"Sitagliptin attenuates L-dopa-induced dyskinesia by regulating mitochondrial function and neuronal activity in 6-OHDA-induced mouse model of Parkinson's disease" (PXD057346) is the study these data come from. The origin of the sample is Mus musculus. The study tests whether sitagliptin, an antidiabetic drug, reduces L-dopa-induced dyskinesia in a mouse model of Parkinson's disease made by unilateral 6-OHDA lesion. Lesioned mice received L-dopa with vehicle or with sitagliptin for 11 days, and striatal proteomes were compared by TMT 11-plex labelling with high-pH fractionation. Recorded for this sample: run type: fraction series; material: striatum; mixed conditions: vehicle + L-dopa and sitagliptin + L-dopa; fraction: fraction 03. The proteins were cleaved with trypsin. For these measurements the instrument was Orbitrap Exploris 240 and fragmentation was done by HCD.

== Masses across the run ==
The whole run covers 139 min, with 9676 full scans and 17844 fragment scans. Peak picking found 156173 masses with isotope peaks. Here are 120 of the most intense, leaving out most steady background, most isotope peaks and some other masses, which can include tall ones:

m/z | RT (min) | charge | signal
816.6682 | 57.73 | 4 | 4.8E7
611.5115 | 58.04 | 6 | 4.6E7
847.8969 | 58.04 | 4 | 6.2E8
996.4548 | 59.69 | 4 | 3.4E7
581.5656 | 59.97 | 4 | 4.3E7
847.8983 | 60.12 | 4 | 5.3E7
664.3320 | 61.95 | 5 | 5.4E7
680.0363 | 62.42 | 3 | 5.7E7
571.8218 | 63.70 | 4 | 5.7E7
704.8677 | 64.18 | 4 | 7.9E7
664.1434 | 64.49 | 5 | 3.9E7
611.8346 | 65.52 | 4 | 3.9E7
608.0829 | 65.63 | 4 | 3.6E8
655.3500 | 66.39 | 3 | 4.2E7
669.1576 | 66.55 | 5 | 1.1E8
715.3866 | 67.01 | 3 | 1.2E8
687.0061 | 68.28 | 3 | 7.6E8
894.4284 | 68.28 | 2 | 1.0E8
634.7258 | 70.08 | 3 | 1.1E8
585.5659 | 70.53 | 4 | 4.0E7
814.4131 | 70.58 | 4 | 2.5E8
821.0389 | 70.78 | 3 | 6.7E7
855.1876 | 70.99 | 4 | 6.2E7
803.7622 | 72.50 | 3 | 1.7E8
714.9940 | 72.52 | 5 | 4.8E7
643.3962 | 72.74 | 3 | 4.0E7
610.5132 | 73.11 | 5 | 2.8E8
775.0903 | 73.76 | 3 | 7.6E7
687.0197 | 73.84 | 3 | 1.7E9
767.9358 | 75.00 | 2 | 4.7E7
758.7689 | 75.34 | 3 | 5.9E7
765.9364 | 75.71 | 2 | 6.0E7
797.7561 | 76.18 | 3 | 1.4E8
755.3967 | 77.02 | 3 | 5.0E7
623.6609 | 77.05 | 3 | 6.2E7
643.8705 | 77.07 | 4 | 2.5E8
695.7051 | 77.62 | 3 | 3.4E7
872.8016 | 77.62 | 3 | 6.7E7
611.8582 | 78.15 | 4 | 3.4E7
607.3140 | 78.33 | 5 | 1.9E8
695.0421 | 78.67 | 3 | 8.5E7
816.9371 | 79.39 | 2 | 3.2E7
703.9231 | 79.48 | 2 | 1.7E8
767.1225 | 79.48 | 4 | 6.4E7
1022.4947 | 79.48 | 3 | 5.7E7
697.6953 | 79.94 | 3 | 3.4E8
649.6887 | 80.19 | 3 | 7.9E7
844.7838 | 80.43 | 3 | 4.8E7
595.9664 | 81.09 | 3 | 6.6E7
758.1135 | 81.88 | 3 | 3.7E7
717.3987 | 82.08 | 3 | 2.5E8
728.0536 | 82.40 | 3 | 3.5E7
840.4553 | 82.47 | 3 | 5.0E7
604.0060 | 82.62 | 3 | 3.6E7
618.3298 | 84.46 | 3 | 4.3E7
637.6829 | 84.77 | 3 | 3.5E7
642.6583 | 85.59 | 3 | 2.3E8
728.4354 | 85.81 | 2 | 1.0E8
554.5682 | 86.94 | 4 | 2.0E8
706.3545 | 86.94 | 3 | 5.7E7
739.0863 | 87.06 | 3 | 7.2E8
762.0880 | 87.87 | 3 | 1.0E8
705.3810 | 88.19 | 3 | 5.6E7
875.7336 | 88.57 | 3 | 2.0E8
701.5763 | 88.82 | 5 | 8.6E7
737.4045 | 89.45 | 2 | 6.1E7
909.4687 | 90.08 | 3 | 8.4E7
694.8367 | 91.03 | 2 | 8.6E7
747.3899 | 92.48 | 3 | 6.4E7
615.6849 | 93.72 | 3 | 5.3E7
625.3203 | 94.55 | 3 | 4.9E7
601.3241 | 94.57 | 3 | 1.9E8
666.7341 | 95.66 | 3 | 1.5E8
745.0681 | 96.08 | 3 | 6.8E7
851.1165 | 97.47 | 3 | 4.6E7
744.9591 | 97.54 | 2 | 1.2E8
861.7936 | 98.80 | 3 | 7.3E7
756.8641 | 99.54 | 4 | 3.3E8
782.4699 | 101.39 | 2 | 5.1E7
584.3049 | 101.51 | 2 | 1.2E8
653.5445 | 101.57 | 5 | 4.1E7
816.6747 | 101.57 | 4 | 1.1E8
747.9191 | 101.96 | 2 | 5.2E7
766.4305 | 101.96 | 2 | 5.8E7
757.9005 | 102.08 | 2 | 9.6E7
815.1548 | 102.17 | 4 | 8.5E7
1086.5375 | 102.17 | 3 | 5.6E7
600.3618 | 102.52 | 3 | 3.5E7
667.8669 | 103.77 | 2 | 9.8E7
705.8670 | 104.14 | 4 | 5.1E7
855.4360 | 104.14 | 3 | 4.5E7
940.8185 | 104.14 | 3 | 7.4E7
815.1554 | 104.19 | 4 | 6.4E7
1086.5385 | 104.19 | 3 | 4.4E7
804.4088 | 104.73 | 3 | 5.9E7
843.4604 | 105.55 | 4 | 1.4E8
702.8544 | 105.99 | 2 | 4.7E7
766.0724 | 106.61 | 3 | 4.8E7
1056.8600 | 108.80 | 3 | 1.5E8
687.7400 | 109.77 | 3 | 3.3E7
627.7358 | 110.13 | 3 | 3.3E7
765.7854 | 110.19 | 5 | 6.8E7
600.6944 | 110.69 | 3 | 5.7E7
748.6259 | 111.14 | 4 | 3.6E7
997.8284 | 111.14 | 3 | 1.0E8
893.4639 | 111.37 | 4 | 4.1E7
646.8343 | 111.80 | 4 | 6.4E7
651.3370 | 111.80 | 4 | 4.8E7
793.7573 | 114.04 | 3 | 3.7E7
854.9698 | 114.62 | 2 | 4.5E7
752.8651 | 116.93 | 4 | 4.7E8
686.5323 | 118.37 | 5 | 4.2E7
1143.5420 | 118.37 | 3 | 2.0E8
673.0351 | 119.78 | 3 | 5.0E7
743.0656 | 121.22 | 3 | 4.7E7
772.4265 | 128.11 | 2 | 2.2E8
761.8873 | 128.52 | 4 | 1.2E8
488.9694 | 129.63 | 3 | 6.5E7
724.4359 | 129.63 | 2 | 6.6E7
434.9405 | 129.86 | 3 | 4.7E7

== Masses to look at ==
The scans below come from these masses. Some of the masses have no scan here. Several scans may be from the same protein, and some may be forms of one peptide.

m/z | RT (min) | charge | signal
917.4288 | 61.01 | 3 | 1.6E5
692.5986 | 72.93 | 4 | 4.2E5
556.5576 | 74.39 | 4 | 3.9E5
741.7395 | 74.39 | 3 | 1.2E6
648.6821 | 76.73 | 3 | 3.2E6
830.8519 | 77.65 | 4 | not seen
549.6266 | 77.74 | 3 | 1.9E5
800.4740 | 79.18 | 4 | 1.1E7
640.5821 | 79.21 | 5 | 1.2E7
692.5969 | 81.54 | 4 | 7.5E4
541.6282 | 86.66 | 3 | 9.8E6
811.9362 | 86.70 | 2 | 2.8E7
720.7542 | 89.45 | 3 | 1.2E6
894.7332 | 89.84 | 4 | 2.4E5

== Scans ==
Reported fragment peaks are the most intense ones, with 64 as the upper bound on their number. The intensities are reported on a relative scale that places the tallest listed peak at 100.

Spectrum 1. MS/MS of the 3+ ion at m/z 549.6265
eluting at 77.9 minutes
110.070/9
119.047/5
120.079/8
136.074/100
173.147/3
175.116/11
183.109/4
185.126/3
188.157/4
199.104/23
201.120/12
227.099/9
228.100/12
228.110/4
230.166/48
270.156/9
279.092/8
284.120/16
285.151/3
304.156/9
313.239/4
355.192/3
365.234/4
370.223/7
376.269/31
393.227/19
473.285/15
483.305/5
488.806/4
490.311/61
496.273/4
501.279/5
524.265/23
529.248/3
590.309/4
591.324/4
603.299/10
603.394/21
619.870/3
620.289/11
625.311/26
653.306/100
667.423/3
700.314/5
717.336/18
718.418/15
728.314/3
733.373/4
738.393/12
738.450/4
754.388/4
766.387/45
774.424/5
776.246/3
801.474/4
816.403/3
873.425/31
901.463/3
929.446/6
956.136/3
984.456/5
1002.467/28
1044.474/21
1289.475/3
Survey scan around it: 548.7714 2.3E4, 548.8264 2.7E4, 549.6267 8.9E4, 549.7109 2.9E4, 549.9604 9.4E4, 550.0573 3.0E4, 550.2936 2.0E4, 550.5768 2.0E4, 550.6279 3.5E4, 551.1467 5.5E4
Fragment assignments: 376.269: y1 +K(tmt); 490.311: y2 +N; 603.394: y3 +L; 718.418: y4 +D; 393.227: b1 +(tmt)-Y; 524.265: b2 +M; 653.306: b3 +E; 766.387: b4 +L; 929.446: b5 +Y; 1044.474: b6 +D; 473.285: y2-NH3; 365.234: a1; 496.273: a2; 625.311: a3; 738.393: a4; 279.092: internal-YD; 136.074: Y immonium; 230.166: tag ion
Possible identities:
  (tmt)-YMELYDLNK(tmt) 0.99
Protein: BBSome complex member BBS2 (Bbs2, Q9CWF6)

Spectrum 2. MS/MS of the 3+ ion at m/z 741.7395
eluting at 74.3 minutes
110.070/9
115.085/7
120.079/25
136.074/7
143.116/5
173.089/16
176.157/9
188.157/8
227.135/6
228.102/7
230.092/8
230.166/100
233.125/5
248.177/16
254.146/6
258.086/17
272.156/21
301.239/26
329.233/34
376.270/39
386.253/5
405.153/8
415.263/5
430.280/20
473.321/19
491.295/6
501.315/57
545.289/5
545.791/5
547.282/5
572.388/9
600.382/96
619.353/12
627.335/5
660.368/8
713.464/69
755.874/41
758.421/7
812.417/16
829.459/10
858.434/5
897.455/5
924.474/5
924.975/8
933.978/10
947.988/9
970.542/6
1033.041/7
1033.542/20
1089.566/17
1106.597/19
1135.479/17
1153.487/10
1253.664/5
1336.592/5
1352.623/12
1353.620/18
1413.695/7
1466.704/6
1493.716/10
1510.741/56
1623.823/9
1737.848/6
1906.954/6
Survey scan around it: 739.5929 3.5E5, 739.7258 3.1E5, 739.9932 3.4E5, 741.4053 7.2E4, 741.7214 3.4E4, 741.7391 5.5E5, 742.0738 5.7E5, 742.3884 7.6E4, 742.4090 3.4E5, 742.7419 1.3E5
Fragment assignments: 376.270: y1 +K(tmt); 491.295: y2 +D; 619.353: y3 +Q; 1106.597: y7; 1253.664: y8 +F; 627.335: y8(2+); 1413.695: y9 +C(cam); 1510.741: y10 +P; 755.874: y10(2+); 1623.823: y11 +I; 812.417: y11(2+); 947.988: y14(2+) +TAV; 329.233: b1 +(tmt)-V; 430.280: b2 +T; 501.315: b3 +A; 600.382: b4 +V; 713.464: b5 +I; 970.542: b7 +PC(cam); 924.474: b14(2+); 758.421: y4-NH3; 829.459: y5-NH3; 1089.566: y7-NH3; 545.289: y7-NH3(2+); 1493.716: y10-NH3; 301.239: a1; 473.321: a3; 572.388: a4; 173.089: internal-TA; 230.092: internal-PC(cam)-CO; 254.146: internal-TAV-H2O; 258.086: internal-PC(cam); 272.156: internal-TAV; 405.153: internal-PC(cam)F; 120.079: F immonium; 136.074: Y immonium; 230.166: tag ion; 545.791: y7-NH3(2+) 13C; 924.975: b14(2+) 13C
Possible identities:
  (tmt)-VTAVIPC(cam)FPYARQDK(tmt) 0.99
Protein: Ribose-phosphate pyrophosphokinase 1 (Prps1, Q9D7G0) (or a close relative)

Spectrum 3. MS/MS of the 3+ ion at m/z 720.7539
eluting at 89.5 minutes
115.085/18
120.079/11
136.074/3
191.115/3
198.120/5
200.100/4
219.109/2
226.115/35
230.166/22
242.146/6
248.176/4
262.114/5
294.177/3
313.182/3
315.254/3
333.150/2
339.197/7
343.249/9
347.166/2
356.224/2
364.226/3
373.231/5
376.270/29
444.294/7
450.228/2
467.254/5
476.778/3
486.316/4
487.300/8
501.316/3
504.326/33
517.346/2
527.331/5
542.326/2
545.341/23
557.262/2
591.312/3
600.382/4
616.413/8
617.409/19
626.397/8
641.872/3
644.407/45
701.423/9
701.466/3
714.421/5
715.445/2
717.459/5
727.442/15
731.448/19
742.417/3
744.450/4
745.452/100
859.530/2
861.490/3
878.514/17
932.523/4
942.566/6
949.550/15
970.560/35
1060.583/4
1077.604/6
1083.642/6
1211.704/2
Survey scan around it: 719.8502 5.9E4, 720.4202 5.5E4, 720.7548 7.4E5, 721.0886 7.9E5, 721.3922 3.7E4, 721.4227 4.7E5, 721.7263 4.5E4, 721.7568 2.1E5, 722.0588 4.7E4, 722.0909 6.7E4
Fragment assignments: 376.270: y1 +K(tmt); 504.326: y2 +Q; 617.409: y3 +L; 731.448: y4 +N; 878.514: y5 +F; 949.550: y6 +A; 1077.604: y7 +Q; 343.249: b1 +(tmt)-I; 444.294: b2 +T; 545.341: b3 +T; 644.407: b4 +V; 745.452: b5 +T; 970.560: b7 +PQ; 1083.642: b8 +I; 1211.704: b9 +Q; 486.316: y2-H2O; 487.300: y2-NH3; 600.382: y3-NH3; 714.421: y4-NH3; 861.490: y5-NH3; 932.523: y6-NH3; 1060.583: y7-NH3; 527.331: b3-H2O; 626.397: b4-H2O; 727.442: b5-H2O; 315.254: a1; 517.346: a3; 616.413: a4; 717.459: a5; 942.566: a7; 191.115: internal-AF-CO; 198.120: internal-PQ-CO; 200.100: internal-QA; 219.109: internal-AF; 226.115: internal-PQ; 242.146: internal-QI; 262.114: internal-FN; 313.182: internal-IQA; 333.150: internal-AFN; 339.197: internal-PQI; 347.166: internal-QAF; 467.254: internal-PQIQ; 120.079: F immonium; 230.166: tag ion
Possible identities:
  (tmt)-ITTVTPQIQAFNLQK(tmt) 0.99
Protein: Cell division cycle protein 27 homolog (Cdc27, A2A6Q5)

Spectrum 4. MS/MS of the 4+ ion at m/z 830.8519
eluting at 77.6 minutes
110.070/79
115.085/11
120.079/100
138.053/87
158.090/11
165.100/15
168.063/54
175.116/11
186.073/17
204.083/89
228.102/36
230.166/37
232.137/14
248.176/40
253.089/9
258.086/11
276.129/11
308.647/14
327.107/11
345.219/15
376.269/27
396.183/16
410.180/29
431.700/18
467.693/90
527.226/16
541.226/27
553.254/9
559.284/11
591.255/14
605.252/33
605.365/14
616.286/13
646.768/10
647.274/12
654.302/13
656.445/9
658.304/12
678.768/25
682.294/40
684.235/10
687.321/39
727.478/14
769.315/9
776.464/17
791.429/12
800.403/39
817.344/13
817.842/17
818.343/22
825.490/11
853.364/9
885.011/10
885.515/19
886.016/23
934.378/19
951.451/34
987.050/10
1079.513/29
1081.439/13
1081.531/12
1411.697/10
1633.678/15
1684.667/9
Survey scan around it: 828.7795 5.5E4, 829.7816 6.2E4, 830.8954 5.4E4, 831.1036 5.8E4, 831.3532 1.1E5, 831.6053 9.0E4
Fragment assignments: 175.116: y1 +R; 232.137: y2 +G; 345.219: y3 +I; 605.365: y5 +FI; 791.429: y7 +GE; 951.451: y8 +C(cam); 1079.513: y9 +Q; 1633.678: y13; 817.344: y13(2+); 553.254: b2 +(tmt)-YC(cam); 682.294: b3 +E; 410.180: b4(2+) +H; 934.378: b5 +D; 467.693: b5(2+); 1081.439: b6 +F; 541.226: b6(2+); 605.252: b7(2+) +Q; 678.768: b8(2+) +M(ox); 158.090: y1-NH3; 654.302: a3; 110.070: H immonium; 120.079: F immonium; 230.166: tag ion; 817.842: y13(2+) 13C; 818.343: y13(2+) 13C2
Possible identities:
  (tmt)-YC(cam)EHDFQM(ox)LFAPC(cam)C(cam)HQC(cam)GEFIIGR 0.99
Protein: LIM and senescent cell antigen-like-containing domain protein 1 (Lims1, Q99JW4)

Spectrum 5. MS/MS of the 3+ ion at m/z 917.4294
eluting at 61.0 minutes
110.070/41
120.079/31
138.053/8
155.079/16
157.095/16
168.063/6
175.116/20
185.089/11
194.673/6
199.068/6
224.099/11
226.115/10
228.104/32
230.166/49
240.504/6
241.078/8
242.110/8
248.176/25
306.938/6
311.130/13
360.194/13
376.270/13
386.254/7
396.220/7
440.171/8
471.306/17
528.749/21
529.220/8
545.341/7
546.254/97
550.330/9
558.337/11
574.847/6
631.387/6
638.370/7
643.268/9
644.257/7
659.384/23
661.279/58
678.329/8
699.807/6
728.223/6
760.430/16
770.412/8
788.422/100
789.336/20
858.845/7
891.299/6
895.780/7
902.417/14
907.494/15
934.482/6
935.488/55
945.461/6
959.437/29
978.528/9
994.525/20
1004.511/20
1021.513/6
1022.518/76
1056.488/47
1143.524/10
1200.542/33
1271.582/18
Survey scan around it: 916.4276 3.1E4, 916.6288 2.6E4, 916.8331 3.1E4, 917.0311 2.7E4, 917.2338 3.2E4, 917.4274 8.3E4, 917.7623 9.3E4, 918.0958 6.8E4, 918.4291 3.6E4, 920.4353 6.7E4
Fragment assignments: 175.116: y1 +R; 360.194: y3 +GQ; 546.254: y5 +GE; 661.279: y6 +N(deam); 789.336: y7 +Q; 902.417: y8 +L; 959.437: y9 +G; 1056.488: y10 +P; 528.749: y10(2+); 1143.524: y11 +S; 1200.542: y12 +G; 1271.582: y13 +A; 471.306: b2 +(tmt)-LQ; 558.337: b3 +S; 659.384: b4 +T; 788.422: b5 +E; 935.488: b6 +F; 1022.518: b7 +S; 643.268: y6-H2O; 644.257: y6-NH3; 770.412: b5-H2O; 1004.511: b7-H2O; 631.387: a4; 760.430: a5; 907.494: a6; 994.525: a7; 155.079: internal-PG; 157.095: internal-SP-CO; 185.089: internal-SP; 224.099: internal-PSG-H2O; 242.110: internal-PSG; 396.220: internal-PGLQ; 529.220: internal-PSGSEA; 120.079: F immonium; 230.166: tag ion
Possible identities:
  (tmt)-LQSTEFSPSGSEAGSPGLQN(deam)GEGQR 0.99
Protein: Dematin (Dmtn, Q9WV69)

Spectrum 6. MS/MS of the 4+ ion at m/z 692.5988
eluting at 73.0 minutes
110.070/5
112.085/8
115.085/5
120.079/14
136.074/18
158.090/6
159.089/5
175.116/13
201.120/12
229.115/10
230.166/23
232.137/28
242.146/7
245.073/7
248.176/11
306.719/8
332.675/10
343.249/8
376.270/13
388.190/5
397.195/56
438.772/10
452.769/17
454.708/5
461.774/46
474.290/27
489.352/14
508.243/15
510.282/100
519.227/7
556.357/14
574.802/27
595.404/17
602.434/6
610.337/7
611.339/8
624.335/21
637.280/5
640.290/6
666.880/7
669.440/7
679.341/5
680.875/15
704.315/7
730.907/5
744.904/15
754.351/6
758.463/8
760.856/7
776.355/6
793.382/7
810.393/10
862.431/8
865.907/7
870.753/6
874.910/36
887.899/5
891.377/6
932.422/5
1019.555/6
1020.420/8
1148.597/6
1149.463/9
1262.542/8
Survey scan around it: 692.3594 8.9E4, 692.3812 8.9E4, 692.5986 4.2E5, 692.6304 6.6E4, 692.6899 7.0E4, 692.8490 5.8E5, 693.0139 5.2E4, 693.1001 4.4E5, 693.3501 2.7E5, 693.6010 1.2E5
Fragment assignments: 175.116: y1 +R; 232.137: y2 +G; 508.243: y4 +FE; 332.675: y5(2+) +R; 793.382: y6 +E; 397.195: y6(2+); 454.708: y7(2+) +D; 519.227: y8(2+) +E; 640.290: y10(2+) +LE; 704.315: y11(2+) +Q; 760.856: y12(2+) +L; 810.393: y13(2+) +V; 874.910: y14(2+) +E; 932.422: y15(2+) +N(deam); 343.249: b1 +(tmt)-I; 306.719: b3(2+) +LR; 452.769: b5(2+) +YE; 1019.555: b6 +N(deam); 510.282: b6(2+); 1148.597: b7 +E; 574.802: b7(2+); 624.335: b8(2+) +V; 680.875: b9(2+) +L; 744.904: b10(2+) +Q; 158.090: y1-NH3; 776.355: y6-NH3; 388.190: y6-H2O(2+); 891.377: y7-NH3; 1020.420: y8-NH3; 1149.463: y9-NH3; 1262.542: y10-NH3; 865.907: y14-H2O(2+); 595.404: b3-NH3; 758.463: b4-NH3; 201.120: internal-EV-CO; 229.115: internal-EV; 242.146: internal-LQ; 245.073: internal-EN(deam); 112.085: R-NH3 immonium; 120.079: F immonium; 136.074: Y immonium; 230.166: tag ion
Possible identities:
  (tmt)-ILRYEN(deam)EVLQLEEDERFEGR 0.99
Protein: Sodium channel regulatory subunit beta-1 (Scn1b, P97952)

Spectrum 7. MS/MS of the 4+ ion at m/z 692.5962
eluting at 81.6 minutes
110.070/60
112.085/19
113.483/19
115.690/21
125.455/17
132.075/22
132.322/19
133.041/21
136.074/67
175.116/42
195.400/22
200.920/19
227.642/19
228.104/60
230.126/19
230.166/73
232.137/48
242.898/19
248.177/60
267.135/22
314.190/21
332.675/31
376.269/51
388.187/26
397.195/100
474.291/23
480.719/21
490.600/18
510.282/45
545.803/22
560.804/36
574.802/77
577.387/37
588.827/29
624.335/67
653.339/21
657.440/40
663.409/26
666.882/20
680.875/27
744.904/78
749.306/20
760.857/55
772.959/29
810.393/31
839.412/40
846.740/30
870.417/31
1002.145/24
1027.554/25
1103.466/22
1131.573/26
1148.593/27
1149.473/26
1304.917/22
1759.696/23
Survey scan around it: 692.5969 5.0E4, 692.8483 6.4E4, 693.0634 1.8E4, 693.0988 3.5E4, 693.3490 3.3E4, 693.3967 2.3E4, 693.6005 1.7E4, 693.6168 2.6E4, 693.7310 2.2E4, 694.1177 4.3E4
Same precursor as scan 6, but 9 min later. The peaks in common include scan 6's b9(2+), b10(2+), y1, y2, y5(2+), y6(2+), y12(2+) and y13(2+).
Fragment assignments: 175.116: y1 +R; 232.137: y2 +G; 332.675: y5(2+) +RFE; 397.195: y6(2+) +E; 760.857: y12(2+); 810.393: y13(2+) +V; 510.282: b6(2+); 1148.593: b7 +E; 574.802: b7(2+); 624.335: b8(2+) +V; 680.875: b9(2+) +L; 744.904: b10(2+) +Q; 388.187: y6-H2O(2+); 1131.573: b7-NH3; 112.085: R-NH3 immonium; 136.074: Y immonium; 230.166: tag ion
Possible identities:
  (tmt)-ILRYEN(deam)EVLQLEEDERFEGR 0.85
  another sequence or form 0.15
Protein: Sodium channel regulatory subunit beta-1 (Scn1b, P97952)

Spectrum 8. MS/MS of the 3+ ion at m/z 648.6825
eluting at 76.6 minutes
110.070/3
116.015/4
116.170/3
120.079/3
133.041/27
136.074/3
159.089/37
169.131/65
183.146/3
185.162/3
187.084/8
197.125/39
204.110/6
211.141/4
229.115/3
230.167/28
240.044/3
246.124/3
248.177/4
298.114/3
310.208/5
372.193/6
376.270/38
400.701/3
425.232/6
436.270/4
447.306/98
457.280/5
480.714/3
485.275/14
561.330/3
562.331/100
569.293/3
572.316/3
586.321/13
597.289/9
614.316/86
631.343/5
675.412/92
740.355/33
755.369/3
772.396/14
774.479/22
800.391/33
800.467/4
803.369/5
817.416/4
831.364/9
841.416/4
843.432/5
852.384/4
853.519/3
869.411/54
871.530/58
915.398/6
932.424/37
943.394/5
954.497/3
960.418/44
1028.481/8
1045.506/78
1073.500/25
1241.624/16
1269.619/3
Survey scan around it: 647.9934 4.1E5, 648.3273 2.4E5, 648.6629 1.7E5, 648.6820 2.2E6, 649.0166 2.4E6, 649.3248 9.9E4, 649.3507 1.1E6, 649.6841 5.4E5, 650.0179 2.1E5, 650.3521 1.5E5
Fragment assignments: 376.270: y1 +K(tmt); 447.306: y2 +A; 562.331: y3 +D; 675.412: y4 +I; 774.479: y5 +V; 871.530: y6 +P; 436.270: y6(2+); 372.193: b3 +RNT; 485.275: b4 +L; 614.316: b5 +E; 800.391: b6 +W; 400.701: b6(2+); 960.418: b7 +C(cam); 480.714: b7(2+); 1073.500: b8 +L; 1269.619: b10 +PV; 853.519: y6-H2O; 597.289: b5-NH3; 943.394: b7-NH3; 740.355: b12-H2O(2+); 457.280: a4; 586.321: a5; 772.396: a6; 932.424: a7; 1045.506: a8; 1241.624: a10; 169.131: internal-PV-CO; 183.146: internal-LP-CO; 197.125: internal-PV; 211.141: internal-LP; 229.115: internal-ID; 310.208: internal-LPV; 425.232: internal-PVID; 133.041: C(cam) immonium; 159.089: W immonium; 230.167: tag ion
Possible identities:
  RNTLEWC(cam)LPVIDAK(tmt) 0.99
Protein: Coatomer subunit delta (Arcn1, Q5XJY5)

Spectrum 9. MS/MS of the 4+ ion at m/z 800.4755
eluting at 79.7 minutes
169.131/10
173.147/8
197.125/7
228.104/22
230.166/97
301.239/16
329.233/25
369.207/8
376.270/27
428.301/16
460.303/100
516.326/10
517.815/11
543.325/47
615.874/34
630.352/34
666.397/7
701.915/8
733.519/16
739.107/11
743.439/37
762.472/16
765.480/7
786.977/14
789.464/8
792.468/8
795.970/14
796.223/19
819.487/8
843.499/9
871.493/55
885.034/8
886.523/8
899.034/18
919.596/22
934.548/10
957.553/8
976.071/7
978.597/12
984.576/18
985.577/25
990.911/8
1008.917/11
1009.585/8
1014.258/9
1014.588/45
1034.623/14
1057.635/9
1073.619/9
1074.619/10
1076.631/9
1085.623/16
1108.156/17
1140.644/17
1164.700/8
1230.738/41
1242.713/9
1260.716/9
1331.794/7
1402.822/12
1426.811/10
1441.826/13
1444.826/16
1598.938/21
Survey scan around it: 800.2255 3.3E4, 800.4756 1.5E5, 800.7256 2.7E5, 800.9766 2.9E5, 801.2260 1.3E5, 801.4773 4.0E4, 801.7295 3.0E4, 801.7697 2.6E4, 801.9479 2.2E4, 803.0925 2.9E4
Fragment assignments: 376.270: y1 +K(tmt); 733.519: y2 +K(tmt); 919.596: y3 +W; 460.303: y3(2+); 1034.623: y4 +D; 517.815: y4(2+); 1230.738: y6 +PV; 615.874: y6(2+); 1331.794: y7 +T; 666.397: y7(2+); 1402.822: y8 +A; 701.915: y8(2+); 1598.938: y10 +PV; 978.597: y11(2+) +K(tmt); 1057.635: y13(2+) +GT; 1108.156: y14(2+) +T; 739.107: y14(3+); 1164.700: y15(2+) +L; 819.487: y16(3+) +Q; 957.553: y20(3+); 329.233: b1 +(tmt)-V; 428.301: b2 +V; 543.325: b3 +D; 630.352: b4 +S; 743.439: b5 +L; 871.493: b6 +Q; 984.576: b7 +L; 1085.623: b8 +T; 899.034: b13(2+); 934.548: b14(2+) +A; 1140.644: b18(2+); 1426.811: y20-H2O(2+); 792.468: b11-NH3(2+); 976.071: b15-H2O(2+); 1074.619: b17-NH3(2+); 301.239: a1; 843.499: a6; 795.970: prec-H2O(4+); 796.223: prec-NH3(4+); 169.131: internal-PV-CO; 197.125: internal-PV; 369.207: internal-PVAT; 516.326: internal-GTK(tmt); 230.166: tag ion
Possible identities:
  (tmt)-VVDSLQLTGTK(tmt)PVATPVDWK(tmt)K(tmt) 0.99
Protein: Peroxiredoxin-6 (Prdx6, O08709)

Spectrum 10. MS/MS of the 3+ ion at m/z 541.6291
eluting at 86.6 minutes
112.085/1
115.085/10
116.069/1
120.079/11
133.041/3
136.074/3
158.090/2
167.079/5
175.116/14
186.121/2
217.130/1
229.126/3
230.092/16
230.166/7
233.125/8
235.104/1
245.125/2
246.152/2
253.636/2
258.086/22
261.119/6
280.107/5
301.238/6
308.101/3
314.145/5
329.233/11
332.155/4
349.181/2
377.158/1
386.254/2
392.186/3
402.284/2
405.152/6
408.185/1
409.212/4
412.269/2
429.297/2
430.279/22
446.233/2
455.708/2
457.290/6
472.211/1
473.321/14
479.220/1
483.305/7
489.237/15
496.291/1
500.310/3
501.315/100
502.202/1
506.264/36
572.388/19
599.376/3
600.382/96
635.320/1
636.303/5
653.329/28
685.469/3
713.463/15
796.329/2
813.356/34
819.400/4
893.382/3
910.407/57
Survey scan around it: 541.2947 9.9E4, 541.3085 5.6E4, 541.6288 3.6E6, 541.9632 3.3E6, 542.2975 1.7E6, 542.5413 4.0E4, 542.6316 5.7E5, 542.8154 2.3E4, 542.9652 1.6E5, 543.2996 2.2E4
Against scan 2, the neutral mass is about 600.33 Da lighter. Shared peaks include scan 2's b1, b2, b3, b4 and b5. Shifted by that mass, divided by the ion's charge: scan 2's y7 to 506.264 (y4 here), y8 to 653.329 (y5 here), y9 to 813.356 (y6 here), y10 to 910.407 (y7 here), y10(2+) to 455.708 (y7(2+) here).
Fragment assignments: 175.116: y1 +R; 246.152: y2 +A; 409.212: y3 +Y; 506.264: y4 +P; 253.636: y4(2+); 653.329: y5 +F; 813.356: y6 +C(cam); 910.407: y7 +P; 455.708: y7(2+); 329.233: b1 +(tmt)-V; 430.279: b2 +T; 501.315: b3 +A; 600.382: b4 +V; 713.463: b5 +I; 158.090: y1-NH3; 229.126: y2-NH3; 392.186: y3-NH3; 489.237: y4-NH3; 245.125: y4-NH3(2+); 636.303: y5-NH3; 796.329: y6-NH3; 893.382: y7-NH3; 412.269: b2-H2O; 483.305: b3-H2O; 301.238: a1; 402.284: a2; 473.321: a3; 572.388: a4; 685.469: a5; 230.092: internal-PC(cam)-CO; 233.125: internal-PY-CO; 235.104: internal-YA; 258.086: internal-PC(cam); 261.119: internal-PY; 280.107: internal-C(cam)F-CO; 308.101: internal-C(cam)F; 332.155: internal-PYA; 405.152: internal-PC(cam)F; 408.185: internal-FPY; 479.220: internal-FPYA; 502.202: internal-PC(cam)FP; 112.085: R-NH3 immonium; 120.079: F immonium; 133.041: C(cam) immonium; 136.074: Y immonium; 230.166: tag ion
Possible identities:
  (tmt)-VTAVIPC(cam)FPYAR 0.99
Protein: Ribose-phosphate pyrophosphokinase 1 (Prps1, Q9D7G0) (or a close relative)

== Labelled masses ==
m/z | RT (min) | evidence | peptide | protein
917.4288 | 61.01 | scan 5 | (tmt)-LQSTEFSPSGSEAGSPGLQN(deam)GEGQR | Dmtn
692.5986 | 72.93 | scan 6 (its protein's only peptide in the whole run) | (tmt)-ILRYEN(deam)EVLQLEEDERFEGR | Scn1b (rests on one peptide)
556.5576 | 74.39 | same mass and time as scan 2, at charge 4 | (tmt)-VTAVIPC(cam)FPYARQDK(tmt) | Prps1 (or a close relative)
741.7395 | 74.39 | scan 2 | (tmt)-VTAVIPC(cam)FPYARQDK(tmt) | Prps1 (or a close relative)
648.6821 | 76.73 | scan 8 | RNTLEWC(cam)LPVIDAK(tmt) | Arcn1
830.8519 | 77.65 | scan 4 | (tmt)-YC(cam)EHDFQM(ox)LFAPC(cam)C(cam)HQC(cam)GEFIIGR | Lims1
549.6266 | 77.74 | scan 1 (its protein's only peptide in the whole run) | (tmt)-YMELYDLNK(tmt) | Bbs2 (rests on one peptide)
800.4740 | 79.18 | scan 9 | (tmt)-VVDSLQLTGTK(tmt)PVATPVDWK(tmt)K(tmt) | Prdx6
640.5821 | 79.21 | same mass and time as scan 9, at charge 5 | (tmt)-VVDSLQLTGTK(tmt)PVATPVDWK(tmt)K(tmt) | Prdx6
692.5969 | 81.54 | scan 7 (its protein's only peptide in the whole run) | (tmt)-ILRYEN(deam)EVLQLEEDERFEGR | Scn1b (rests on one peptide)
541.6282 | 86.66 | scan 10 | (tmt)-VTAVIPC(cam)FPYAR | Prps1 (or a close relative)
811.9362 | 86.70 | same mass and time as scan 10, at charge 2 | (tmt)-VTAVIPC(cam)FPYAR | Prps1 (or a close relative)
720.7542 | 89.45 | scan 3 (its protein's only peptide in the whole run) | (tmt)-ITTVTPQIQAFNLQK(tmt) | Cdc27 (rests on one peptide)
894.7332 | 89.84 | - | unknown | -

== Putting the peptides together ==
- Scans 2 and 10: 2 peptides of Ribose-phosphate pyrophosphokinase 1 (Prps1, Q9D7G0). These scans cover residues 85-99 of its 318 residues. Each could also come from a close relative.